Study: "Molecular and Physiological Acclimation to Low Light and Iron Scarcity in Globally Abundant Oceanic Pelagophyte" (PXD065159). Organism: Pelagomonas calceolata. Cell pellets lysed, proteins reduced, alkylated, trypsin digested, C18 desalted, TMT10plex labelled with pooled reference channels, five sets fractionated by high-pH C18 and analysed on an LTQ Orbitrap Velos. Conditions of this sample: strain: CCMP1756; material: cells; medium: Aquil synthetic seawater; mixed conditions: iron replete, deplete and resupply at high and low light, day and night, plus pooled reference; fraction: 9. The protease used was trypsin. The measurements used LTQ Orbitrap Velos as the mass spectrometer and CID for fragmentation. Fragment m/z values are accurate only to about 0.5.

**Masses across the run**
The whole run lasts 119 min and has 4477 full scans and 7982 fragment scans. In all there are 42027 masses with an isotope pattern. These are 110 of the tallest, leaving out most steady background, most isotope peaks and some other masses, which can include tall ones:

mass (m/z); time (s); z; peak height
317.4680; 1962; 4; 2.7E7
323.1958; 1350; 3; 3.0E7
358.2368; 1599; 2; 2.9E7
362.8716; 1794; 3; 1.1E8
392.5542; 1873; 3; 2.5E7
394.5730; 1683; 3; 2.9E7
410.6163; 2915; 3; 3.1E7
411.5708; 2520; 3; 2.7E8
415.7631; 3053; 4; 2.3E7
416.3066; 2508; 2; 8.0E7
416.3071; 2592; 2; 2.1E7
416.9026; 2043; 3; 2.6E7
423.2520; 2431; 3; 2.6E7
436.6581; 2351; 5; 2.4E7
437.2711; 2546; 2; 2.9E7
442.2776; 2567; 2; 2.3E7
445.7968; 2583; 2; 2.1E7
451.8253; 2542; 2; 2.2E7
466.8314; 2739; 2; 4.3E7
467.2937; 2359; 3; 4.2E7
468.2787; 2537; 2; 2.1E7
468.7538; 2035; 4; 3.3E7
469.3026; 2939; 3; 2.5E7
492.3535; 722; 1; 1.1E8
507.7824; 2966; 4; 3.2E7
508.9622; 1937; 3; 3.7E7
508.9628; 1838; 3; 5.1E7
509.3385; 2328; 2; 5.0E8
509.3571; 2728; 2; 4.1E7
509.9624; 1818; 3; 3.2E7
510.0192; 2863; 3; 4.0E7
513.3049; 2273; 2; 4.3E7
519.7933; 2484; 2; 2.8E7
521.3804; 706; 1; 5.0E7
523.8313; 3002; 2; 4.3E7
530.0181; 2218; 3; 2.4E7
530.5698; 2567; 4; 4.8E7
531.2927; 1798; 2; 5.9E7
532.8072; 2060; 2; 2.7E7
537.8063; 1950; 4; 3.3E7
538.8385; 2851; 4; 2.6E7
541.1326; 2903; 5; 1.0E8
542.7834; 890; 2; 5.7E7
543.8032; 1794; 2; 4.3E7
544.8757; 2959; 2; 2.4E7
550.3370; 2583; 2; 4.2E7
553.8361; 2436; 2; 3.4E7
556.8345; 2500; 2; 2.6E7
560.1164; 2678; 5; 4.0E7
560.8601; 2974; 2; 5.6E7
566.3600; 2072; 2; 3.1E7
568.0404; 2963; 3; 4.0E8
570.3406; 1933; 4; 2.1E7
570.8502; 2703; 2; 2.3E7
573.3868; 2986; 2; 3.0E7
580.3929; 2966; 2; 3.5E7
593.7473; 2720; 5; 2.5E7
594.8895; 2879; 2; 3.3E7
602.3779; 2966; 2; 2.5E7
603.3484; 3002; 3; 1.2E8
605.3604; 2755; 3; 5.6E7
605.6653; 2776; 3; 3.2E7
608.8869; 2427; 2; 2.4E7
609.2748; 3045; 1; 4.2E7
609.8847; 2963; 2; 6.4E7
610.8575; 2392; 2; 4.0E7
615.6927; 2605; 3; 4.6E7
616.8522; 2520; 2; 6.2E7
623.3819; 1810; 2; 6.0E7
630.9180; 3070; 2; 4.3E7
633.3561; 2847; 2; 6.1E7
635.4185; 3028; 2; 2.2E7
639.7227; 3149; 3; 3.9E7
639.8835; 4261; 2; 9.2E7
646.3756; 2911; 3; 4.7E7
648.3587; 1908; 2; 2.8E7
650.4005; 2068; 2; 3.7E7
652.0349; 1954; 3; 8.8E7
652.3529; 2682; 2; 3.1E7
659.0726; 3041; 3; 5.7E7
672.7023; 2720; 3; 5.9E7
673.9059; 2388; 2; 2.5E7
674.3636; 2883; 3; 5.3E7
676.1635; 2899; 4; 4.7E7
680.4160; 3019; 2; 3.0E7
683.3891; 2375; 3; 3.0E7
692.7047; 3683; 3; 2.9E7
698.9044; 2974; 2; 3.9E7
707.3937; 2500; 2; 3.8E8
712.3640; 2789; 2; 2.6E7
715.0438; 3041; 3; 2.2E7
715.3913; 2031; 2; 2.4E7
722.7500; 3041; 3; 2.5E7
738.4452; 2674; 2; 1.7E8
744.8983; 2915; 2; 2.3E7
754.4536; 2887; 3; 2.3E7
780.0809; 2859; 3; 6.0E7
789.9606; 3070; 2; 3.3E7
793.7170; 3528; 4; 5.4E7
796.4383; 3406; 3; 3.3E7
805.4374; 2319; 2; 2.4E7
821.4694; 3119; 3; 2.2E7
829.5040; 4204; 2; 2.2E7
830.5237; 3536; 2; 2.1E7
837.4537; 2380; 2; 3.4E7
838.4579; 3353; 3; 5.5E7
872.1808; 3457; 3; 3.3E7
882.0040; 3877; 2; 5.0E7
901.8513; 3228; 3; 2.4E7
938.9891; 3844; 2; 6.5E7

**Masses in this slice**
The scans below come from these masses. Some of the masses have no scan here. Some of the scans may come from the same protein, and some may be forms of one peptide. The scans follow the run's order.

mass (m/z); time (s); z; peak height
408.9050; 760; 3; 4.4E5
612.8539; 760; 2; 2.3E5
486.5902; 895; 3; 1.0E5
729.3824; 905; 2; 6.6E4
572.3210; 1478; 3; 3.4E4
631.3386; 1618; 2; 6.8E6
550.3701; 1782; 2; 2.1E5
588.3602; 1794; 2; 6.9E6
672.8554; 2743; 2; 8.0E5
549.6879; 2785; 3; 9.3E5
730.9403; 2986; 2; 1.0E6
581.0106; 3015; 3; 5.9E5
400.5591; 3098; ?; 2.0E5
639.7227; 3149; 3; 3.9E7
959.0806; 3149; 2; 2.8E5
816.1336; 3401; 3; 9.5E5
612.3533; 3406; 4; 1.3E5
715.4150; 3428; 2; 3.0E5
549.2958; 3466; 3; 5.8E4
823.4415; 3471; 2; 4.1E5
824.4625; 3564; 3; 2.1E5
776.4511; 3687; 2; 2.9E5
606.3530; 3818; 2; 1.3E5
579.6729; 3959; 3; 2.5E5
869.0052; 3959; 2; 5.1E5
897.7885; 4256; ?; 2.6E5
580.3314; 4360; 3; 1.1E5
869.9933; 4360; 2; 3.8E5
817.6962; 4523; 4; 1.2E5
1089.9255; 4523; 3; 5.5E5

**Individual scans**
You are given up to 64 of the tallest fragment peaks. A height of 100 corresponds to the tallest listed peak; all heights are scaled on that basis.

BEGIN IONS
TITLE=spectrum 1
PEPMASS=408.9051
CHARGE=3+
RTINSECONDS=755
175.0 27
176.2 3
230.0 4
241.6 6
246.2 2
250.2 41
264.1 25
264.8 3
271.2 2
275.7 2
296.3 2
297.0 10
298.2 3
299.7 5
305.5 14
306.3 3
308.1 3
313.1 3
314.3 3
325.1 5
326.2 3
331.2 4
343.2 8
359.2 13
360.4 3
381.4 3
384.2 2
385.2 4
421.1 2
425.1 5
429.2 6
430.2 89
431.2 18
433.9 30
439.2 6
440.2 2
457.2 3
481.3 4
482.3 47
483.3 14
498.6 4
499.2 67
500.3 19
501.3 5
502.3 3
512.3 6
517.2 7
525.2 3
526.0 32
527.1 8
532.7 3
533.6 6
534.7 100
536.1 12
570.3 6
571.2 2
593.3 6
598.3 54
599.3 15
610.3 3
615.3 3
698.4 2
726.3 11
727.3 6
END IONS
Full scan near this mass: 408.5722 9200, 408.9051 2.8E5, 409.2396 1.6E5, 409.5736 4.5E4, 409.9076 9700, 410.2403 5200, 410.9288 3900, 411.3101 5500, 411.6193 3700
Ranking:
1. [+229.1629]-EAPAQPARR | high, 99%
Peak identities: y1 (175.0), y4(2+) (250.2), b3(2+) (264.1), y2-H2O (313.1), b1 (359.2), b1+i (360.4), y3-H2O (384.2), y3-NH3 (385.2), b2 (430.2), b2+i (431.2), y8(2+) (433.9), y4 or a3 (499.2), b8(2+) (526.0), b4 (598.3), b4+i (599.3), y6 (698.4), b5 (726.3), b5+i (727.3)

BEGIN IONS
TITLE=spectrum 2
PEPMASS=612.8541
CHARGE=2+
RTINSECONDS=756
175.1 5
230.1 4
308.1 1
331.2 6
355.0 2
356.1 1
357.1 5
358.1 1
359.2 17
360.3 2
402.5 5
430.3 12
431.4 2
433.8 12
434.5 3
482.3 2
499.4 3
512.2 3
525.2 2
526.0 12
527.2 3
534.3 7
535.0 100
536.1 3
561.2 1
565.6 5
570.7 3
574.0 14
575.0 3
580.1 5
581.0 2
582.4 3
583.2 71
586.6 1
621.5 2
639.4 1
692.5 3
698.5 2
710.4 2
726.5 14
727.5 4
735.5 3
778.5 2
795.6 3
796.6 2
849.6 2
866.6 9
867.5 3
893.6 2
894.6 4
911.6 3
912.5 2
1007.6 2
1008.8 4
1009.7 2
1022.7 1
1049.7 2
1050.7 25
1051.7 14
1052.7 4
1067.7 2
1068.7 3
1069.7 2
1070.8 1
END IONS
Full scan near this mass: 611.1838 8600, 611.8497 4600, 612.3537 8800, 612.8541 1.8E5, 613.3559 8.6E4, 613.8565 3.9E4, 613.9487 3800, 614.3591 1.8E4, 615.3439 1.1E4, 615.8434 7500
Same neutral mass as scan 1, in a different charge state and at about the same time. Recurring here: scan 1's b1, b2, b5, b8(2+), y1 and y8(2+).
Ranking:
1. [+229.1629]-EAPAQPARR | high, 99%
Peak identities: y1 (175.1), b1 (359.2), b1+i (360.3), b2 (430.3), b2+i (431.4), y8(2+) (433.8), b8(2+) (526.0), b5 (726.5), b5+i (727.5), y7-NH3 (778.5), y8 (866.6), y8+i (867.5), b7 (894.6), b8 (1050.7), b8+i (1051.7)

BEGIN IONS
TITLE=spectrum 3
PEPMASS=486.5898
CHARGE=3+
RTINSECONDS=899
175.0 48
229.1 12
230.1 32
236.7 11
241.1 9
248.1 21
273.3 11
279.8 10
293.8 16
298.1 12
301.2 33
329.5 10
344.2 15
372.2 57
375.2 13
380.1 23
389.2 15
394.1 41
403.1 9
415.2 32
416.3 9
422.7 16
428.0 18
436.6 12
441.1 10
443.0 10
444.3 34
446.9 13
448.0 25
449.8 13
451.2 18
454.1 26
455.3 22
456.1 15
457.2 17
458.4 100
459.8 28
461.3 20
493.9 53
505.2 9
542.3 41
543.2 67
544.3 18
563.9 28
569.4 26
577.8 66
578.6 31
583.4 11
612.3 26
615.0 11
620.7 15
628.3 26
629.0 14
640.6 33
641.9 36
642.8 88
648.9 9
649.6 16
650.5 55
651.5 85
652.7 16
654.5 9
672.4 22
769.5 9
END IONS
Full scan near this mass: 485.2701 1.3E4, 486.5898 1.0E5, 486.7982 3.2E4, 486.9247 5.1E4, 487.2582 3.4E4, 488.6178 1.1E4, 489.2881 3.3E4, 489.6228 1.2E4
Ranking:
1. [+229.1629]-AREAEEAPAER | high, 99%
Peak identities: y1 (175.0), b2(2+) (229.1), b3(2+) (293.8), b1 (301.2), y3 (375.2), b5(2+) (394.1), y8(2+) (436.6), b2 (457.2), b6(2+) (458.4), b7(2+) (493.9), b8(2+) (542.3), y5 (543.2), y5+i (544.3), b9(2+) (577.8), b10(2+) (642.8), y6 (672.4)

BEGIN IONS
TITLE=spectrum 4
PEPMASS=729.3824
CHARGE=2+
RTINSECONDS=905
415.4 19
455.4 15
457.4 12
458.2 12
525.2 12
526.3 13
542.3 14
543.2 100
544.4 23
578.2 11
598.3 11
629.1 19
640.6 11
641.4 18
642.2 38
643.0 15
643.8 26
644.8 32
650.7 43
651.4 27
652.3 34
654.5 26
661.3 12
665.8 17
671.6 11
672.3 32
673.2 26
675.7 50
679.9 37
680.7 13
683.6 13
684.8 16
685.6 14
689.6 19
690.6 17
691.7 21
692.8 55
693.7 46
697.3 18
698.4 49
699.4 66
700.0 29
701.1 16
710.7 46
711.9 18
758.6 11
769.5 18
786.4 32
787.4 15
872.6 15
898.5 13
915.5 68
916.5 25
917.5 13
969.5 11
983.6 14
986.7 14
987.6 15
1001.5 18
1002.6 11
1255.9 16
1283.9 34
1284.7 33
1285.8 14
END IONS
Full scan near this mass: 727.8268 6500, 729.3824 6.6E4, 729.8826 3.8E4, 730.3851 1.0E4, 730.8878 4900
The same neutral mass as scan 3, in a different charge state and at about the same time. Recurring here: that scan's b2, y5 and y6.
Ranking:
1. [+229.1629]-AREAEEAPAER | high, 99%
Peak identities: b2 (457.4), y5-NH3 (526.3), y5 (543.2), y5+i (544.4), y6 (672.3), b5-NH3 (769.5), b5 (786.4), b5+i (787.4), b6-NH3 (898.5), b6 (915.5), b6+i (916.5), b7-NH3 (969.5), b7 (986.7), y9 (1001.5), y9+i (1002.6)

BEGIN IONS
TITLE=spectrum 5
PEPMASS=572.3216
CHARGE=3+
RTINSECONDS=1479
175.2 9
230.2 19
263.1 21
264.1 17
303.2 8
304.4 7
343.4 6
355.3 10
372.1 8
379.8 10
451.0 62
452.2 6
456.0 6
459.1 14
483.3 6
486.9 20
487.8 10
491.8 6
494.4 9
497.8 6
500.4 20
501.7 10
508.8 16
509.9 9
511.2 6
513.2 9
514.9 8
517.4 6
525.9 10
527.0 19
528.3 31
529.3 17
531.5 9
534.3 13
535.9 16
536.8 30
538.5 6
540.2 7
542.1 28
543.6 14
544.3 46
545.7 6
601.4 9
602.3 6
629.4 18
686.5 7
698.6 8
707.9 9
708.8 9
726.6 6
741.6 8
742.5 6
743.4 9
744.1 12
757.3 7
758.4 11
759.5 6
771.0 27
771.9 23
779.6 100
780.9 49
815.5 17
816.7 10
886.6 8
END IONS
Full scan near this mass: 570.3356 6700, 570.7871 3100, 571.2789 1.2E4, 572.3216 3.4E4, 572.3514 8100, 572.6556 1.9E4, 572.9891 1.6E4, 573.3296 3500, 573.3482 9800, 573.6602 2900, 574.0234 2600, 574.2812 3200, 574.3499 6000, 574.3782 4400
Ranking:
1. [+229.1629]-AAQEGEAAPK[+229.1629]ER | high, 99%
Peak identities: y1 (175.2), b2 (372.1), y4(2+) (379.8), y6(2+) (451.0), b3-NH3 (483.3), b3 (500.4), y8(2+) (544.3), a4 (601.4), b4 (629.4), b5 (686.5), y11(2+) (707.9), y4-NH3 (741.6), y4 (758.4), y4+i (759.5), b11(2+) (771.0), b6 (815.5), b6+i (816.7), b7 (886.6)

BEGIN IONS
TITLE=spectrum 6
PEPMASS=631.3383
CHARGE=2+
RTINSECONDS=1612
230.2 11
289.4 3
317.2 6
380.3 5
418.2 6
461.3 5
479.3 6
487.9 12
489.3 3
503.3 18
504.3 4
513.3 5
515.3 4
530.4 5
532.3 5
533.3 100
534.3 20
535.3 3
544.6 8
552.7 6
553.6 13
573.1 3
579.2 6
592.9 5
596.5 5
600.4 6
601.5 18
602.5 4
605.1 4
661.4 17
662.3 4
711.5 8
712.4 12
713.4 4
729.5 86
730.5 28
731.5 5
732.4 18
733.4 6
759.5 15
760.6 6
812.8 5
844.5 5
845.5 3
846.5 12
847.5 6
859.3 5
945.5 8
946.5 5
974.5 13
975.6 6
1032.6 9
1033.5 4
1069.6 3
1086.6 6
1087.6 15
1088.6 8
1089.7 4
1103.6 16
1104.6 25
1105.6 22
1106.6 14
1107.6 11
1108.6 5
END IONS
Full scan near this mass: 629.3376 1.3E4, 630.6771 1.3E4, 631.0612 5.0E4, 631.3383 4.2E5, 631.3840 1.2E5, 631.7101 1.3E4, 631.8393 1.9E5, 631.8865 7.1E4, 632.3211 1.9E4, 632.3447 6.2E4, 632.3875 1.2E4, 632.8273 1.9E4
Ranking:
1. [+229.1629]-STDQANQLR | high, 99%
Peak identities: a1 (289.4), b1 (317.2), b2 (418.2), y4-NH3 (513.3), b3-H2O (515.3), y4 (530.4), b3 (533.3), b3+i (534.3), y5 (601.5), y5+i (602.5), b4 (661.4), b4+i (662.3), y6-NH3 (712.4), y6-NH3+i (713.4), y6 (729.5), y6+i (730.5), b5 (732.4), b5+i (733.4), y7 (844.5), y7+i (845.5), b6 (846.5), b6+i (847.5), y8 (945.5), b7 (974.5), b7+i (975.6), b8-H2O (1069.6), b8 (1087.6), b8+i (1088.6)

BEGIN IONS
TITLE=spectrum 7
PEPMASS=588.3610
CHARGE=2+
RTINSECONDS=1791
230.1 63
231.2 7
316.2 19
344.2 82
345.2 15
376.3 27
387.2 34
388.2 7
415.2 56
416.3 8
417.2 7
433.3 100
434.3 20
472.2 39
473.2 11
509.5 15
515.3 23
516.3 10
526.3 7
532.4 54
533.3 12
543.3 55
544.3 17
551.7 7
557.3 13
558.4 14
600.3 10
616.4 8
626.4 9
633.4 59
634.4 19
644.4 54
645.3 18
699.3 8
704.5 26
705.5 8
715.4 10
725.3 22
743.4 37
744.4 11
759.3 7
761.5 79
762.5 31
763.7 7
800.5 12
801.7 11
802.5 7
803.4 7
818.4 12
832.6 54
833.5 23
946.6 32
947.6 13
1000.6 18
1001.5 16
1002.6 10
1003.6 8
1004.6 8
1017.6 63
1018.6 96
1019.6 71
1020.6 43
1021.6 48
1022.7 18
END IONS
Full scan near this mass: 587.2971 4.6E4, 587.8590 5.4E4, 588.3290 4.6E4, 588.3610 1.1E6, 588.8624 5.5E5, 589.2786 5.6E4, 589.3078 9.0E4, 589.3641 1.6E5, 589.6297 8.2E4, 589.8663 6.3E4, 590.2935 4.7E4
Ranking:
1. [+229.1629]-NAGATVGK[+229.1629] | high, 99%
Peak identities: a1 (316.2), b1 (344.2), y1 (376.3), a2 (387.2), b2 (415.2), y2 (433.3), y2+i (434.3), b3 (472.2), b3+i (473.2), a4 or y3-NH3 (515.3), b4-NH3 (526.3), y3 (532.4), y3+i (533.3), b4 (543.3), b4+i (544.3), b5-H2O (626.4), y4 (633.4), y4+i (634.4), b5 (644.4), b5+i (645.3), y5 (704.5), y5+i (705.5), a6 (715.4), b6 (743.4), y6 (761.5), y6+i (762.5), b7 (800.5), y7 (832.6), y7+i (833.5)

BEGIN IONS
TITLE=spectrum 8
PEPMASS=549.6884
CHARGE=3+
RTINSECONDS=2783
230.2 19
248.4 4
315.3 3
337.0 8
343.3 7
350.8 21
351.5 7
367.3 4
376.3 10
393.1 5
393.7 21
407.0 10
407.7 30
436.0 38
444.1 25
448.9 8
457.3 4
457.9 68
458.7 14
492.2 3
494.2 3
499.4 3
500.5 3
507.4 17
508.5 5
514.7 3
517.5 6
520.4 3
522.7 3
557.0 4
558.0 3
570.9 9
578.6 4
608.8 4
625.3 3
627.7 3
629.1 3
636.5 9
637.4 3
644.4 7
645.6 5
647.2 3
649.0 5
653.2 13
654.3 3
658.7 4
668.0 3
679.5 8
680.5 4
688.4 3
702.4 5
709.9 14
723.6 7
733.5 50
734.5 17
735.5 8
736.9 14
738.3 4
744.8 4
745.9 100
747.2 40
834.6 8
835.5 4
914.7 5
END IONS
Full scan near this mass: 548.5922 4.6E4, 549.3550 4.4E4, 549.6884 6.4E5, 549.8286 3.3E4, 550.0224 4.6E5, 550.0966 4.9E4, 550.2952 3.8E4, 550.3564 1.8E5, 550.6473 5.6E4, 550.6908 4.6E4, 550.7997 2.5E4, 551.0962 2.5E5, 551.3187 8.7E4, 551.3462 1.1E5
Ranking:
1. [+229.1629]-LK[+229.1629]ITPEMK[+229.1629] | high, 99%
Peak identities: a1 (315.3), b1 (343.3), b2(2+) (350.8), y4(2+) (367.3), y1 (376.3), b3(2+) (407.7), y7(3+) (436.0), b4(2+) (457.9), y2 (507.4), y2+i (508.5), b6(2+) (570.9), y3 or b7(2+) (636.5), y7(2+) (653.2), y4 (733.5), y4+i (734.5), y5 (834.6), y5+i (835.5), b4 (914.7)

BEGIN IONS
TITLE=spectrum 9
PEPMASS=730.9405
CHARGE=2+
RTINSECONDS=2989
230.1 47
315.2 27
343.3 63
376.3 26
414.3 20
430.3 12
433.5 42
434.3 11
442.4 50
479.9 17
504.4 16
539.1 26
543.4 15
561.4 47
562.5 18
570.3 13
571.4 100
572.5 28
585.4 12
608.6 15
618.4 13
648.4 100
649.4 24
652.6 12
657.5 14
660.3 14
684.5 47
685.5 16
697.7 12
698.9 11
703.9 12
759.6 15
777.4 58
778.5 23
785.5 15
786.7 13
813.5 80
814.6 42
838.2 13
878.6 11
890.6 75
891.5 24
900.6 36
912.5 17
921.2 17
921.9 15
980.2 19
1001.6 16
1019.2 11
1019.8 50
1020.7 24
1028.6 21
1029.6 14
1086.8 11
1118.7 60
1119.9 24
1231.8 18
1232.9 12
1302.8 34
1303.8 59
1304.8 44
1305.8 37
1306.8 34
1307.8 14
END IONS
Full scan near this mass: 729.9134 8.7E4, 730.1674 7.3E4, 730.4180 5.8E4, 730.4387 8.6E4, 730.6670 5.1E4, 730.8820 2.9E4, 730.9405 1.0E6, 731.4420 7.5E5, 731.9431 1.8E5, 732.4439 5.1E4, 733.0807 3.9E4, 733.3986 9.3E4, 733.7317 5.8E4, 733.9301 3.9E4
Ranking:
1. [+229.1629]-LVELESGAGK[+229.1629] | high, 99%
Peak identities: a1 (315.2), b1 (343.3), y1 (376.3), a2 (414.3), y2 (433.5), y2+i (434.3), b2 (442.4), y3 (504.4), a3 or y4-H2O (543.4), y4 (561.4), y4+i (562.5), b3 (571.4), b3+i (572.5), y5 (648.4), y5+i (649.4), b4 (684.5), b4+i (685.5), y6 (777.4), y6+i (778.5), b5 (813.5), b5+i (814.6), y7 (890.6), y7+i (891.5), b6 (900.6), y8-H2O (1001.6), b8 (1028.6), b8+i (1029.6), y9 (1118.7), y9+i (1119.9)

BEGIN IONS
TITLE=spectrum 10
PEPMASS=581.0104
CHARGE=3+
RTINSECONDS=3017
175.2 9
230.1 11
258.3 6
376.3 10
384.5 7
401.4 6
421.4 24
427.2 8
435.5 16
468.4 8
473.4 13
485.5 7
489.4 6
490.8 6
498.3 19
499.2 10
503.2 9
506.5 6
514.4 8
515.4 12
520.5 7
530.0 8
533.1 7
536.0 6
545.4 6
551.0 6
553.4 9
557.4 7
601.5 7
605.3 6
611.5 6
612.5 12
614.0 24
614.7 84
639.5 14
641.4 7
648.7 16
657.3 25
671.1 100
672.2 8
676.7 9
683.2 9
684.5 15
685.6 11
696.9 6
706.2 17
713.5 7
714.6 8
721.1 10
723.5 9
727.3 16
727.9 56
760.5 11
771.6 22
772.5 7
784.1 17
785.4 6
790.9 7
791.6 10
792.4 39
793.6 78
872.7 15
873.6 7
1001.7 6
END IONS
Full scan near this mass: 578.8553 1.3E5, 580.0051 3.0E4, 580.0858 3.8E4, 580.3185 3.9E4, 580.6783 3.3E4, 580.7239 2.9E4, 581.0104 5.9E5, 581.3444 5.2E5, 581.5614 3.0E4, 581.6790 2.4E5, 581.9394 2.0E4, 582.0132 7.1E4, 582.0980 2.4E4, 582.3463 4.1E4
Ranking:
1. [+229.1629]-ERPQETSLGLLLR | high, 99%
Peak identities: y1 (175.2), y3 (401.4), b5(2+) (435.5), b2-NH3 (498.3), y4 (514.4), b2 (515.4), y5-H2O (553.4), b3 (612.5), y11(2+) (614.0), b9(2+) (614.7), b10(2+) (671.1), y12-H2O(2+) (683.2), y6 (684.5), b4-NH3 (723.5), y7 (771.6), y7+i (772.5), b12(2+) (784.1), y8 (872.7), y8+i (873.6), y9 (1001.7)

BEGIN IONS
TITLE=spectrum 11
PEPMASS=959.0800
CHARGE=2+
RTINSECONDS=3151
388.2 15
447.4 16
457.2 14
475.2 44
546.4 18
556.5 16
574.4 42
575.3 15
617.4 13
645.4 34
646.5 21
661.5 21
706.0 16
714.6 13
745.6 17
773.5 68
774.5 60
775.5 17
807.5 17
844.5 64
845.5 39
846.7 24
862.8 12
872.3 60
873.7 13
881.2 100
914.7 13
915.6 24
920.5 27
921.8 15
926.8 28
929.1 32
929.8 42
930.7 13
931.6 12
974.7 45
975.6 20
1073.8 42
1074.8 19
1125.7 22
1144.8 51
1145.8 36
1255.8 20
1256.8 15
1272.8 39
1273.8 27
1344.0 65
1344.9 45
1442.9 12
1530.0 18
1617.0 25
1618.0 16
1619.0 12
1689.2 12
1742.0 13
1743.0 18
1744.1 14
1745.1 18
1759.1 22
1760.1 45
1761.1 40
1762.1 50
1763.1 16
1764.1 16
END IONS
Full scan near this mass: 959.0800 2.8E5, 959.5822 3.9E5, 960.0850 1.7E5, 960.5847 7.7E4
Ranking:
1. [+229.1629]-ASSVAQAVTVLK[+229.1629]ER | high, 99%
Peak identities: b2 (388.2), a3 (447.4), b3-H2O (457.2), b3 (475.2), a4 (546.4), b4-H2O (556.5), b4 (574.4), b4+i (575.3), a5 (617.4), b5 (645.4), y3 (661.5), a6 (745.6), b6 (773.5), b7 (844.5), b7+i (845.5), b13(2+) (872.3), y5 (873.7), a8 (915.6), y6 (974.7), y6+i (975.6), y7 (1073.8), y7+i (1074.8), b10-H2O (1125.7), y8 (1144.8), y8+i (1145.8), y9-NH3 (1255.8), y9 (1272.8), y9+i (1273.8), y10 (1344.0), y10+i (1344.9), y11 (1442.9), y12 (1530.0), y13 (1617.0), y13+i (1618.0), b13 (1743.0), b13+i (1744.1)

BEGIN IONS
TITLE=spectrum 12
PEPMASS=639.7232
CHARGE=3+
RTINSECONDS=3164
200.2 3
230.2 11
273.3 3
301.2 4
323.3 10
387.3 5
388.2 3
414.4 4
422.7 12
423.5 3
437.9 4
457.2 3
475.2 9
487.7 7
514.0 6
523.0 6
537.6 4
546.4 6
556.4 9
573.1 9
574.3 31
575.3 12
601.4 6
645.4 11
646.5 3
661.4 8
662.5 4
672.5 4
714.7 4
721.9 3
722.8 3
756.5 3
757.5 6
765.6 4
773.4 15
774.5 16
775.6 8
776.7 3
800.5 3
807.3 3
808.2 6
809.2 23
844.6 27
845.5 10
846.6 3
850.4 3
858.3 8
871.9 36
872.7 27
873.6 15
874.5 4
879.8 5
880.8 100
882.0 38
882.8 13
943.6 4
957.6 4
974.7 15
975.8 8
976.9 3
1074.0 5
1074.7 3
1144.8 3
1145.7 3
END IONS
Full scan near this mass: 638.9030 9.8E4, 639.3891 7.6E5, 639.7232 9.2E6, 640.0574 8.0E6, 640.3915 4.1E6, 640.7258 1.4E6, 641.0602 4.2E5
The same neutral mass as scan 11, at another charge and at about the same time. The peaks in common include scan 11's b5, b6, b7, b13(2+), y3, y5, y6 and y8.
Ranking:
1. [+229.1629]-ASSVAQAVTVLK[+229.1629]ER | high, 99%
Peak identities: a1 (273.3), b1 (301.2), b5(2+) (323.3), b7(2+) (422.7), b3 (475.2), b9(2+) (523.0), a4 (546.4), b4-H2O (556.4), y8(2+) (573.1), b4 (574.3), b4+i (575.3), b5 (645.4), b5+i (646.5), y3 (661.4), y3+i (662.5), y10(2+) (672.5), y11(2+) (721.9), y12(2+) (765.6), b6 (773.4), y4 (774.5), y4+i (775.6), y13(2+) (809.2), b7 (844.6), b7+i (845.5), b13(2+) (871.9), y5 (873.6), y5+i (874.5), b8 (943.6), y6-NH3 (957.6), y6 (974.7), y6+i (975.8), y8 (1144.8), y8+i (1145.7)

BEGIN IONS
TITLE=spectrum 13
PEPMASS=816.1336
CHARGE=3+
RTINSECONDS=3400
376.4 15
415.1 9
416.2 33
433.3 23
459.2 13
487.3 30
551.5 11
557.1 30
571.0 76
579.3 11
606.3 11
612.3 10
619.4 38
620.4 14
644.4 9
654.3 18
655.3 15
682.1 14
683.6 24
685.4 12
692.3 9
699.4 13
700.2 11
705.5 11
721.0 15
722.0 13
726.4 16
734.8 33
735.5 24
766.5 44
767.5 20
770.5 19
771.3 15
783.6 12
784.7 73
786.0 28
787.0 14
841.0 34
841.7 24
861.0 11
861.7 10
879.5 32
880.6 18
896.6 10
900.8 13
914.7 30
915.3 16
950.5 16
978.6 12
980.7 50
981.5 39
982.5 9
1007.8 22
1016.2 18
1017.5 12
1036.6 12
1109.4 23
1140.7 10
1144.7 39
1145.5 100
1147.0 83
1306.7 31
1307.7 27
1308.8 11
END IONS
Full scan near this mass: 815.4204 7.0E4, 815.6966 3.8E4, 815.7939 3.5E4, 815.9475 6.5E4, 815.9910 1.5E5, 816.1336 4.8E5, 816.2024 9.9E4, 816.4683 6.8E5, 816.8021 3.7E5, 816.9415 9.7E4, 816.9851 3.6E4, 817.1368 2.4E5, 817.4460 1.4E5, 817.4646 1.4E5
Ranking:
1. [+229.1629]-GEAPAAGK[+229.1629]PC[+57.0215]AVLFWGK[+229.1629] | high, 99%
Peak identities: b2 (416.2), y2 (433.3), a3 (459.2), b3 (487.3), b8(2+) (571.0), y3 (619.4), y3+i (620.4), y14(3+) or y9(2+) (654.3), b10(2+) (699.4), b6 (726.4), b11(2+) (734.8), y4 (766.5), y4+i (767.5), b12(2+) (784.7), b13(2+) (841.0), y11(2+) (861.0), y5 (879.5), y5+i (880.6), y12(2+) (896.6), b14(2+) (914.7), y6 (978.6), y14(2+) (980.7), y15(2+) (1016.2), b8 (1140.7), y9 (1306.7), y9+i (1307.7)

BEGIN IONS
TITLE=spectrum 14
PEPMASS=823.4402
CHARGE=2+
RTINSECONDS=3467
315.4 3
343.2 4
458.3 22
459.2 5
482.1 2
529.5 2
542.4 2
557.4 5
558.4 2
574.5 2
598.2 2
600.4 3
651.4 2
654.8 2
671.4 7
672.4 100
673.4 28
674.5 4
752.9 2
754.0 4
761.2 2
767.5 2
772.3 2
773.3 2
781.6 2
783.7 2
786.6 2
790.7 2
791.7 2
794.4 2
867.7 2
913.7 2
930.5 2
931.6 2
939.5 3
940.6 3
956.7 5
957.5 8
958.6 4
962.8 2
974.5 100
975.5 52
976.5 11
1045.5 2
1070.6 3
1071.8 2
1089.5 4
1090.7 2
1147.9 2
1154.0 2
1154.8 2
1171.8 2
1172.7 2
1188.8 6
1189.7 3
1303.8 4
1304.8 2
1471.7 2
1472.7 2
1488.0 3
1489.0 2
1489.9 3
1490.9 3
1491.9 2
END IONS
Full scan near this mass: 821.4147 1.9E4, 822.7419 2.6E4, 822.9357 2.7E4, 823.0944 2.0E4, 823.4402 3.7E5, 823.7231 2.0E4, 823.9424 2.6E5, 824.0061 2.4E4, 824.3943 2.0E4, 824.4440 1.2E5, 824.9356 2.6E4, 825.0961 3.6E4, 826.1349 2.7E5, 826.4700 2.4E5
Ranking:
1. [+229.1629]-LDVDPSTITWNR | high, 99%
Peak identities: b1 (343.2), b2 (458.3), b2+i (459.2), a3 (529.5), b3 (557.4), y5-H2O (671.4), b4 (672.4), b4+i (673.4), b7-H2O (939.5), y8 (974.5), y8+i (975.5), b8 (1070.6), y9 (1089.5), y9+i (1090.7), y11 (1303.8), y11+i (1304.8), b11 (1471.7), b11+i (1472.7)

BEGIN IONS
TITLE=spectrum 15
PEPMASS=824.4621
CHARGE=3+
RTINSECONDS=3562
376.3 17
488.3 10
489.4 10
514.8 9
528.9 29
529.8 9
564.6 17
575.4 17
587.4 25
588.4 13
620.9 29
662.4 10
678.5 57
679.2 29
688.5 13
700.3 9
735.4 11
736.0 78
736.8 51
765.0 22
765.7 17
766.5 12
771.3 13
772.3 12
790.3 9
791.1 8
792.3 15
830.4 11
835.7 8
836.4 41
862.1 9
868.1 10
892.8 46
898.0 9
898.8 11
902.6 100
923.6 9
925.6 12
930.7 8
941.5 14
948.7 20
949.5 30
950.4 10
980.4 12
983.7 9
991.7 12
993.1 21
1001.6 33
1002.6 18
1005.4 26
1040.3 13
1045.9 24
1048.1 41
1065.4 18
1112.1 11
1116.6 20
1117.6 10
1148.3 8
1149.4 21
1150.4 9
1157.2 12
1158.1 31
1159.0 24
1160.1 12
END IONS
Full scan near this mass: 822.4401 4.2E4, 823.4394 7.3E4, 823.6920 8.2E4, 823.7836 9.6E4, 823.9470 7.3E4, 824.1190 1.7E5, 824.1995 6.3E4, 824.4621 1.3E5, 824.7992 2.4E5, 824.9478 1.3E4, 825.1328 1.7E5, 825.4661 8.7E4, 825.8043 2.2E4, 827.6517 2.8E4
Ranking:
1. [+229.1629]-LGIK[+229.1629]GEALDDAELLSPTDR | high, 99%
Peak identities: y4 (488.3), b6(2+) (528.9), b7(2+) (564.6), y5 (575.4), b8(2+) (620.9), b9(2+) (678.5), y6 (688.5), b10(2+) (736.0), b12(2+) (836.4), b13(2+) (892.8), y8 (930.7), y9 (1001.6), y9+i (1002.6), y18(2+) (1065.4), y10 (1116.6), y10+i (1117.6), b18(2+) (1149.4)

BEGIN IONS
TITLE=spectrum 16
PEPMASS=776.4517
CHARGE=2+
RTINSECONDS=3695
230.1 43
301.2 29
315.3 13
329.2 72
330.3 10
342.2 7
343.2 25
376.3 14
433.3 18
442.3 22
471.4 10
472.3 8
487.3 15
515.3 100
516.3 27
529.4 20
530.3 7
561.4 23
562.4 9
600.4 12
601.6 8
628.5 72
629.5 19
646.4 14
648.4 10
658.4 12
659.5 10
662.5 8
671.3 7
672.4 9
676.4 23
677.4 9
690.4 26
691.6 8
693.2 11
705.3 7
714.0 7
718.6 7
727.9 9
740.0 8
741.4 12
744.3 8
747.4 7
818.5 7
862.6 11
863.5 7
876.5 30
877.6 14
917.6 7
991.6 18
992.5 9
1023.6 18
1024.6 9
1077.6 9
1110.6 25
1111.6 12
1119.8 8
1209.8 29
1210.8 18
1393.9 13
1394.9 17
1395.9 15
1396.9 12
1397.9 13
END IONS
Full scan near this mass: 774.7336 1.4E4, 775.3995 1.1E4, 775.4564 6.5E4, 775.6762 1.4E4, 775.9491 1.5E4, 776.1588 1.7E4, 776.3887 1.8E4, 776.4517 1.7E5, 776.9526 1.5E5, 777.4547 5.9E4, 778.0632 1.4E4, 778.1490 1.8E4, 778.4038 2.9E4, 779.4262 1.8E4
Ranking:
1. [+229.1629]-IVSFWEQGK[+229.1629] | high, 99%
Peak identities: a1 (315.3), b1 (343.2), y1 (376.3), y2 (433.3), b2 (442.3), b3 (529.4), b3+i (530.3), y3 (561.4), y3+i (562.4), a4 (648.4), b4-H2O (658.4), y4-H2O (672.4), b4 (676.4), b4+i (677.4), y4 (690.4), y4+i (691.6), b5 (862.6), b5+i (863.5), y5 (876.5), y5+i (877.6), b6 (991.6), b6+i (992.5), y6 (1023.6), y6+i (1024.6), y7 (1110.6), y7+i (1111.6), b7 (1119.8), y8 (1209.8), y8+i (1210.8)

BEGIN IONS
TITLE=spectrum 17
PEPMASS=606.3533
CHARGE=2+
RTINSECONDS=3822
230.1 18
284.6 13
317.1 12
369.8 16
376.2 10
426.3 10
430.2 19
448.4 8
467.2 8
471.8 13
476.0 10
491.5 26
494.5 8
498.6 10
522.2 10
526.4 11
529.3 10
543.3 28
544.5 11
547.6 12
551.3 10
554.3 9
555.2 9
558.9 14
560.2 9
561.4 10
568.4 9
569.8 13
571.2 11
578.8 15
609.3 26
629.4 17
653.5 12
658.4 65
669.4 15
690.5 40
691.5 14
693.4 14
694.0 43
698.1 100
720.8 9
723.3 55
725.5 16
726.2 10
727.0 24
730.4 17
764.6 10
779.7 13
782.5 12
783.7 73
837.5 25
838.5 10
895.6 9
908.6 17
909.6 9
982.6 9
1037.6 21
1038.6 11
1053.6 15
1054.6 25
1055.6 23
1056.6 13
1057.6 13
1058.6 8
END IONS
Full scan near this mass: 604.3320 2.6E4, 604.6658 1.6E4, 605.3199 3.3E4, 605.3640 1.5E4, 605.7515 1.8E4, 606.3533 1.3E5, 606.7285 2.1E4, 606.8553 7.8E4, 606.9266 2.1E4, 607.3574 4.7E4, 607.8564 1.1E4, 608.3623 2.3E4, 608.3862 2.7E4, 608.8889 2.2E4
Ranking:
1. [+229.1629]-SLLFFAER | fairly high, 90%
Peak identities: b1 (317.1), b2 (430.2), y7(2+) (448.4), y4 (522.2), b3 (543.3), b3+i (544.5), y5 (669.4), b4 (690.5), b4+i (691.5), y6 (782.5), b5 (837.5), b5+i (838.5), y7 (895.6), b6 (908.6), b6+i (909.6), b7 (1037.6), b7+i (1038.6)

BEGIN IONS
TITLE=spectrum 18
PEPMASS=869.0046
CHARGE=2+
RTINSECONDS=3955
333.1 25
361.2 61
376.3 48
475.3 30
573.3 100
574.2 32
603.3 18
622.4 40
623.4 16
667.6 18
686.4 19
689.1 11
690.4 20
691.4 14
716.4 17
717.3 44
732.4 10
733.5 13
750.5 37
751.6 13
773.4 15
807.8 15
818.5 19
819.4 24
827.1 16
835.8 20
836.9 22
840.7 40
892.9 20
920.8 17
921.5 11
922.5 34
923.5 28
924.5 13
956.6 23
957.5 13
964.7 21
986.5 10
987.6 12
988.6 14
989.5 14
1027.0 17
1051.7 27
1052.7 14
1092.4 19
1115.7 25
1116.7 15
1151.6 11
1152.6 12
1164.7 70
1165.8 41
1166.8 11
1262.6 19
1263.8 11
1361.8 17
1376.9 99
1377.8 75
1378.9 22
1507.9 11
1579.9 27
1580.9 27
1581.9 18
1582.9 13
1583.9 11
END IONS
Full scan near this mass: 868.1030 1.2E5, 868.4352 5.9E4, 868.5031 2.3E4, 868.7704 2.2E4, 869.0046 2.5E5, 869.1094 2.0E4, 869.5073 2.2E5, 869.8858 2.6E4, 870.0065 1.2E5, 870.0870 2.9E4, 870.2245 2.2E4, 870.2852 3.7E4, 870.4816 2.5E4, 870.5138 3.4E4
Ranking:
1. [+229.1629]-MPDLSTLQFVK[+229.1629] | high, 99%
Peak identities: b1 (361.2), y1 (376.3), y2 (475.3), b3 (573.3), b3+i (574.2), y3 (622.4), y3+i (623.4), b4 (686.4), y10(2+) (689.1), y4-NH3 (733.5), y4 (750.5), y4+i (751.6), b5 (773.4), y6 (964.7), b7 (987.6), y7 (1051.7), y7+i (1052.7), b8 (1115.7), b8+i (1116.7), y8 (1164.7), y8+i (1165.8), b9 (1262.6), b9+i (1263.8), b10 (1361.8), y10 (1376.9), y10+i (1377.8)

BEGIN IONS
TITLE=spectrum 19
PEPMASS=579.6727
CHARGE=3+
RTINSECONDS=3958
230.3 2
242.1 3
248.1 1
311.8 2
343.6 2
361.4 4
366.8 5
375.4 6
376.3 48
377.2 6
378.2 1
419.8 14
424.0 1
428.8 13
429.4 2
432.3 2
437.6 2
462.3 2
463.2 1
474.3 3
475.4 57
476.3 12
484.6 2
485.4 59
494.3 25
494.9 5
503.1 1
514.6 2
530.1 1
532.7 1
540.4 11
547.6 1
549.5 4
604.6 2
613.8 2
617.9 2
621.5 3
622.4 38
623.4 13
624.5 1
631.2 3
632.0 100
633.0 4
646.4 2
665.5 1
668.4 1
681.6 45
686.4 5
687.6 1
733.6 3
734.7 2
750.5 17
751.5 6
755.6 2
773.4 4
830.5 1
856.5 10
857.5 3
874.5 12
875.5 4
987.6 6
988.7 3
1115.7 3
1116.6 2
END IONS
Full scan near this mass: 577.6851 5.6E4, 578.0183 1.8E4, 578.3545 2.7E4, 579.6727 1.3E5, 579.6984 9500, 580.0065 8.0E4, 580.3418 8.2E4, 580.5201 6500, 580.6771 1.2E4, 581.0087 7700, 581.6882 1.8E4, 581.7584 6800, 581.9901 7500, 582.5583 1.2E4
The same neutral mass as scan 18, in a different charge state and at about the same time. Recurring here: scan 18's b4, b5, b7, b8, y1, y2, y3 and y4.
Ranking:
1. [+229.1629]-MPDLSTLQFVK[+229.1629] | high, 98%
Peak identities: b1 (361.4), y1 (376.3), y1+i (377.2), b6-H2O(2+) (428.8), y2 (475.4), y2+i (476.3), b7-H2O(2+) (485.4), b7(2+) (494.3), b8-H2O(2+) (549.5), y3 (622.4), y3+i (623.4), b9(2+) (632.0), b10(2+) (681.6), b4 (686.4), b4+i (687.6), y4 (750.5), y4+i (751.5), b5 (773.4), b6-H2O (856.5), b6-H2O+i (857.5), b6 (874.5), b6+i (875.5), b7 (987.6), b7+i (988.7), b8 (1115.7), b8+i (1116.6)

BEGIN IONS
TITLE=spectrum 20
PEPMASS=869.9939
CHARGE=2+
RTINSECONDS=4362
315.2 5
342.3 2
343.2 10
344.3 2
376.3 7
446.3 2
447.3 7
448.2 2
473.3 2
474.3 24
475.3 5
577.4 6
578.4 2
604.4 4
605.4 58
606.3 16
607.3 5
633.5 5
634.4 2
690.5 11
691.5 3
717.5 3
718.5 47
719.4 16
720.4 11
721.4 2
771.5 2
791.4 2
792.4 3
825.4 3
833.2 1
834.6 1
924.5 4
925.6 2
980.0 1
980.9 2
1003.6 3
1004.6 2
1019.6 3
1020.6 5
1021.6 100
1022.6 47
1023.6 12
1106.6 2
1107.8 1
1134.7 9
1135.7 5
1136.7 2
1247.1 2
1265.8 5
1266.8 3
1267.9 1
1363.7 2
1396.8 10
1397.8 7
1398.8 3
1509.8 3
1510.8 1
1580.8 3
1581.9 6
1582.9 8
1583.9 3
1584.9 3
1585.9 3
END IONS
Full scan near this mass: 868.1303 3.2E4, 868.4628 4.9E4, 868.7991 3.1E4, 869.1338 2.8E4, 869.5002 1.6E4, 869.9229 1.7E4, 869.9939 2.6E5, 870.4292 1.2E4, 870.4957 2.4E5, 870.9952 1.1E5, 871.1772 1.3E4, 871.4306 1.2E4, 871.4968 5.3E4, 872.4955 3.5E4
Ranking:
1. [+229.1629]-IMMIPGFSWAK[+229.1629] | high, 99%
Peak identities: a1 (315.2), b1 (343.2), y1 (376.3), a2 (446.3), y2 (447.3), y2+i (448.2), b2 (474.3), b2+i (475.3), a3 (577.4), b3 (605.4), b3+i (606.3), y3 (633.5), y3+i (634.4), a4 (690.5), b4 (718.5), b4+i (719.4), y4 (720.4), y4+i (721.4), y6 (924.5), y6+i (925.6), y7-H2O (1003.6), b7 (1019.6), y7 (1021.6), y7+i (1022.6), y8 (1134.7), y8+i (1135.7), y9 (1265.8), y9+i (1266.8), b10 (1363.7), y10 (1396.8), y10+i (1397.8)

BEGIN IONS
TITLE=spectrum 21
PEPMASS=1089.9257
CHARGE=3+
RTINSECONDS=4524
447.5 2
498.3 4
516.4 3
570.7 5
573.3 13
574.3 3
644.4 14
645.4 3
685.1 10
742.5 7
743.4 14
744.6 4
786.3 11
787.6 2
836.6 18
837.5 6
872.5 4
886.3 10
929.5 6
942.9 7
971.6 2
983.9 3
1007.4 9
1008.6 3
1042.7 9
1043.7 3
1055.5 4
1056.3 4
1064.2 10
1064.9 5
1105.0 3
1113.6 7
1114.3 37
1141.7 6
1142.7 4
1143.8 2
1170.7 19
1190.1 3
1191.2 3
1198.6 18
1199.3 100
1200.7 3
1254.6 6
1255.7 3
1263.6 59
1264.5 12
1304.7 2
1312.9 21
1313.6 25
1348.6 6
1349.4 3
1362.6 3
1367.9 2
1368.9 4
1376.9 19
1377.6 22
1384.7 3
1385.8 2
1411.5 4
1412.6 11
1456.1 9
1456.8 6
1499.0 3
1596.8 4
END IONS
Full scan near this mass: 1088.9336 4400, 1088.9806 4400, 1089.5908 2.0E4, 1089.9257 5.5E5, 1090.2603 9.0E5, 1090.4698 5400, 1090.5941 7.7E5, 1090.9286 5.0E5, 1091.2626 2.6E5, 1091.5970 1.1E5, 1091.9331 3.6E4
Ranking:
1. [+42.0106]-TTLSAGAVEGIVNEIVTSDGGDRPVLQVAK[+229.1629] | high, 99%
Peak identities: y2 (447.5), b5-H2O (498.3), b5 (516.4), b6 (573.3), b6+i (574.3), b7 (644.4), b7+i (645.4), y11(2+) (685.1), y12(2+) (742.5), b8 (743.4), y13(2+) (786.3), y5 (787.6), y14(2+) or y22-H2O(3+) (836.6), b9 (872.5), y15(2+) (886.3), b10 (929.5), y17(2+) or b21(2+) (1007.4), b11 (1042.7), b11+i (1043.7), y18(2+) (1064.2), b12 (1141.7), b12+i (1142.7), y21(2+) (1198.6), y22(2+) (1263.6), y23(2+) (1312.9), y24(2+) (1348.6), y11 (1368.9), y25(2+) (1376.9), b14 (1384.7), b14+i (1385.8), b28(2+) (1411.5), y26(2+) (1412.6), y27(2+) (1456.1), b16 (1596.8)

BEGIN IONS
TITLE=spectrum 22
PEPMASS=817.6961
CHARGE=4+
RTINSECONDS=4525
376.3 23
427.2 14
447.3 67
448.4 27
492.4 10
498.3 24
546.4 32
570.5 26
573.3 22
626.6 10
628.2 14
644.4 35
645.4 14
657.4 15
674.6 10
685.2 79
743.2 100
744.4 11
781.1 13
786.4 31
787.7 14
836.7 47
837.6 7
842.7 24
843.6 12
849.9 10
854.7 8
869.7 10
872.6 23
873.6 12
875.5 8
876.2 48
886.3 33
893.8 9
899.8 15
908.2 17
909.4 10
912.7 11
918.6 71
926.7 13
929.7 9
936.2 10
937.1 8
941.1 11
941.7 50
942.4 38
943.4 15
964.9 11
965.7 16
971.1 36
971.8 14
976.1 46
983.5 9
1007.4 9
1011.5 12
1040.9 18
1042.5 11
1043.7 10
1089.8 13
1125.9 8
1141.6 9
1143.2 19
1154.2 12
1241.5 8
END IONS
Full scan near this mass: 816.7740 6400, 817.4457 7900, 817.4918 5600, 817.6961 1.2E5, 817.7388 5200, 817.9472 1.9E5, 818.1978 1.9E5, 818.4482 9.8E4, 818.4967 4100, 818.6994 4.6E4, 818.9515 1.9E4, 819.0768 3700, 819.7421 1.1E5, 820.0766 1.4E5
The same neutral mass as scan 21, at another charge and at about the same time. Recurring here: scan 21's b6, b7, b11, b12, y2, y5, y11(2+) and y15(2+).
Ranking:
1. [+42.0106]-TTLSAGAVEGIVNEIVTSDGGDRPVLQVAK[+229.1629] | high, 99%
Peak identities: y1 (376.3), b4-H2O (427.2), y2 (447.3), y2+i (448.4), y7(2+) (492.4), b5-H2O (498.3), y3 (546.4), y8(2+) (570.5), b6 (573.3), b7 (644.4), b7+i (645.4), y4-NH3 (657.4), y11(2+) (685.2), y19(3+) (743.2), y5 (787.7), y14(2+) or y22-H2O(3+) (836.7), y15(2+) (886.3), b19-H2O(2+) (941.7), y7-H2O (965.7), y27(3+) (971.1), y7 (983.5), b21(2+) or y17(2+) (1007.4), b11 (1042.5), b12 (1141.6), b23(2+) (1143.2)

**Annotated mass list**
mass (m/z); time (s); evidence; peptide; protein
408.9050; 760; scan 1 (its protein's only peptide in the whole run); [+229.1629]-EAPAQPARR; Casein kinase I (A0A8J2WV06) (rests on one peptide)
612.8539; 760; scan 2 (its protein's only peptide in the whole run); [+229.1629]-EAPAQPARR; Casein kinase I (A0A8J2WV06) (rests on one peptide)
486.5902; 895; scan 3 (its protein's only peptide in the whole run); [+229.1629]-AREAEEAPAER; PDZ domain-containing protein (A0A8J2WWR7) (rests on one peptide)
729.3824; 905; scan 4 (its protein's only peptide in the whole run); [+229.1629]-AREAEEAPAER; PDZ domain-containing protein (A0A8J2WWR7) (rests on one peptide)
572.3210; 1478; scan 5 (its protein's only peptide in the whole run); [+229.1629]-AAQEGEAAPK[+229.1629]ER; Uncharacterized protein (A0A7S4A540) (rests on one peptide)
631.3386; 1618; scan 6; [+229.1629]-STDQANQLR; PCI domain-containing protein (A0A8J2SY68)
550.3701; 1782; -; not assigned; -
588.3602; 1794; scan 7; [+229.1629]-NAGATVGK[+229.1629]; PseI/NeuA/B-like domain-containing protein (A0A6S8TKI6)
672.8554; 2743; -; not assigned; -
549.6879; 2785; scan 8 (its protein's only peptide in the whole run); [+229.1629]-LK[+229.1629]ITPEMK[+229.1629]; Phosphomannomutase (A0A7S4A6V5) (rests on one peptide)
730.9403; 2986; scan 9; [+229.1629]-LVELESGAGK[+229.1629]; Letm1 RBD domain-containing protein (A0A7S4EE55)
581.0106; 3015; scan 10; [+229.1629]-ERPQETSLGLLLR; Letm1 RBD domain-containing protein (A0A7S4EE55)
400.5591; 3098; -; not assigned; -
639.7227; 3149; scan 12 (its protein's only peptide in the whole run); [+229.1629]-ASSVAQAVTVLK[+229.1629]ER; ATPase F1/V1/A1 complex alpha/beta subunit nucleotide-binding domain-containing protein (A0A7S3ZMG7) (rests on one peptide)
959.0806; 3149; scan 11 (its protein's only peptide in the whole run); [+229.1629]-ASSVAQAVTVLK[+229.1629]ER; ATPase F1/V1/A1 complex alpha/beta subunit nucleotide-binding domain-containing protein (A0A7S3ZMG7) (rests on one peptide)
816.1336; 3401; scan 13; [+229.1629]-GEAPAAGK[+229.1629]PC[+57.0215]AVLFWGK[+229.1629]; Thioredoxin domain-containing protein (A0A8J2SAF4)
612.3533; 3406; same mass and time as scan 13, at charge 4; [+229.1629]-GEAPAAGK[+229.1629]PC[+57.0215]AVLFWGK[+229.1629]; Thioredoxin domain-containing protein (A0A8J2SAF4)
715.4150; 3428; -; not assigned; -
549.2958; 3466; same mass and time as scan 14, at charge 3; [+229.1629]-LDVDPSTITWNR; Methenyltetrahydrofolate cyclohydrolase (A0A8J2SYL7)
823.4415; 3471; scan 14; [+229.1629]-LDVDPSTITWNR; Methenyltetrahydrofolate cyclohydrolase (A0A8J2SYL7)
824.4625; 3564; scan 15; [+229.1629]-LGIK[+229.1629]GEALDDAELLSPTDR; Methenyltetrahydrofolate cyclohydrolase (A0A8J2SYL7)
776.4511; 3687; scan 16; [+229.1629]-IVSFWEQGK[+229.1629]; PseI/NeuA/B-like domain-containing protein (A0A6S8TKI6)
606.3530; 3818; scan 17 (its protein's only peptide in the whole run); [+229.1629]-SLLFFAER; U3 small nucleolar RNA-associated protein 14 (A0A8J2SZL9) (rests on one peptide)
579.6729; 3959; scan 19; [+229.1629]-MPDLSTLQFVK[+229.1629]; Thioredoxin domain-containing protein (A0A8J2SAF4)
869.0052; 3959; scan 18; [+229.1629]-MPDLSTLQFVK[+229.1629]; Thioredoxin domain-containing protein (A0A8J2SAF4)
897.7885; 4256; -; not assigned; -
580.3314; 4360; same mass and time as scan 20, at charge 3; [+229.1629]-IMMIPGFSWAK[+229.1629]; Uncharacterized protein (A0A8J2WY67)
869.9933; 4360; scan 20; [+229.1629]-IMMIPGFSWAK[+229.1629]; Uncharacterized protein (A0A8J2WY67)
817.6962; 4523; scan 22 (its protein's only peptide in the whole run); [+42.0106]-TTLSAGAVEGIVNEIVTSDGGDRPVLQVAK[+229.1629]; Replication protein A subunit (A0A8J2SMX7) (rests on one peptide)
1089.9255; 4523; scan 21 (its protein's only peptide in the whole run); [+42.0106]-TTLSAGAVEGIVNEIVTSDGGDRPVLQVAK[+229.1629]; Replication protein A subunit (A0A8J2SMX7) (rests on one peptide)

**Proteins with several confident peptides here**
- Scans 7 and 16: 2 peptides of PseI/NeuA/B-like domain-containing protein (PCAL00307_LOCUS9098, A0A6S8TKI6). These scans cover residues 140-147 and 265-273 of its 409 residues.
- Scans 9 and 10: 2 peptides of Letm1 RBD domain-containing protein (PCAL00307_LOCUS22140, A0A7S4EE55). These scans cover residues 131-140 and 466-478 of its 636 residues.
- Scans 13, 18 and 19: 2 peptides of Thioredoxin domain-containing protein (PECAL_2P12430, A0A8J2SAF4). These scans cover residues 51-78 of its 236 residues.
- Scans 14 and 15: 2 peptides of Methenyltetrahydrofolate cyclohydrolase (PECAL_6P15020, A0A8J2SYL7). These scans cover residues 557-575 and 581-592 of its 1010 residues.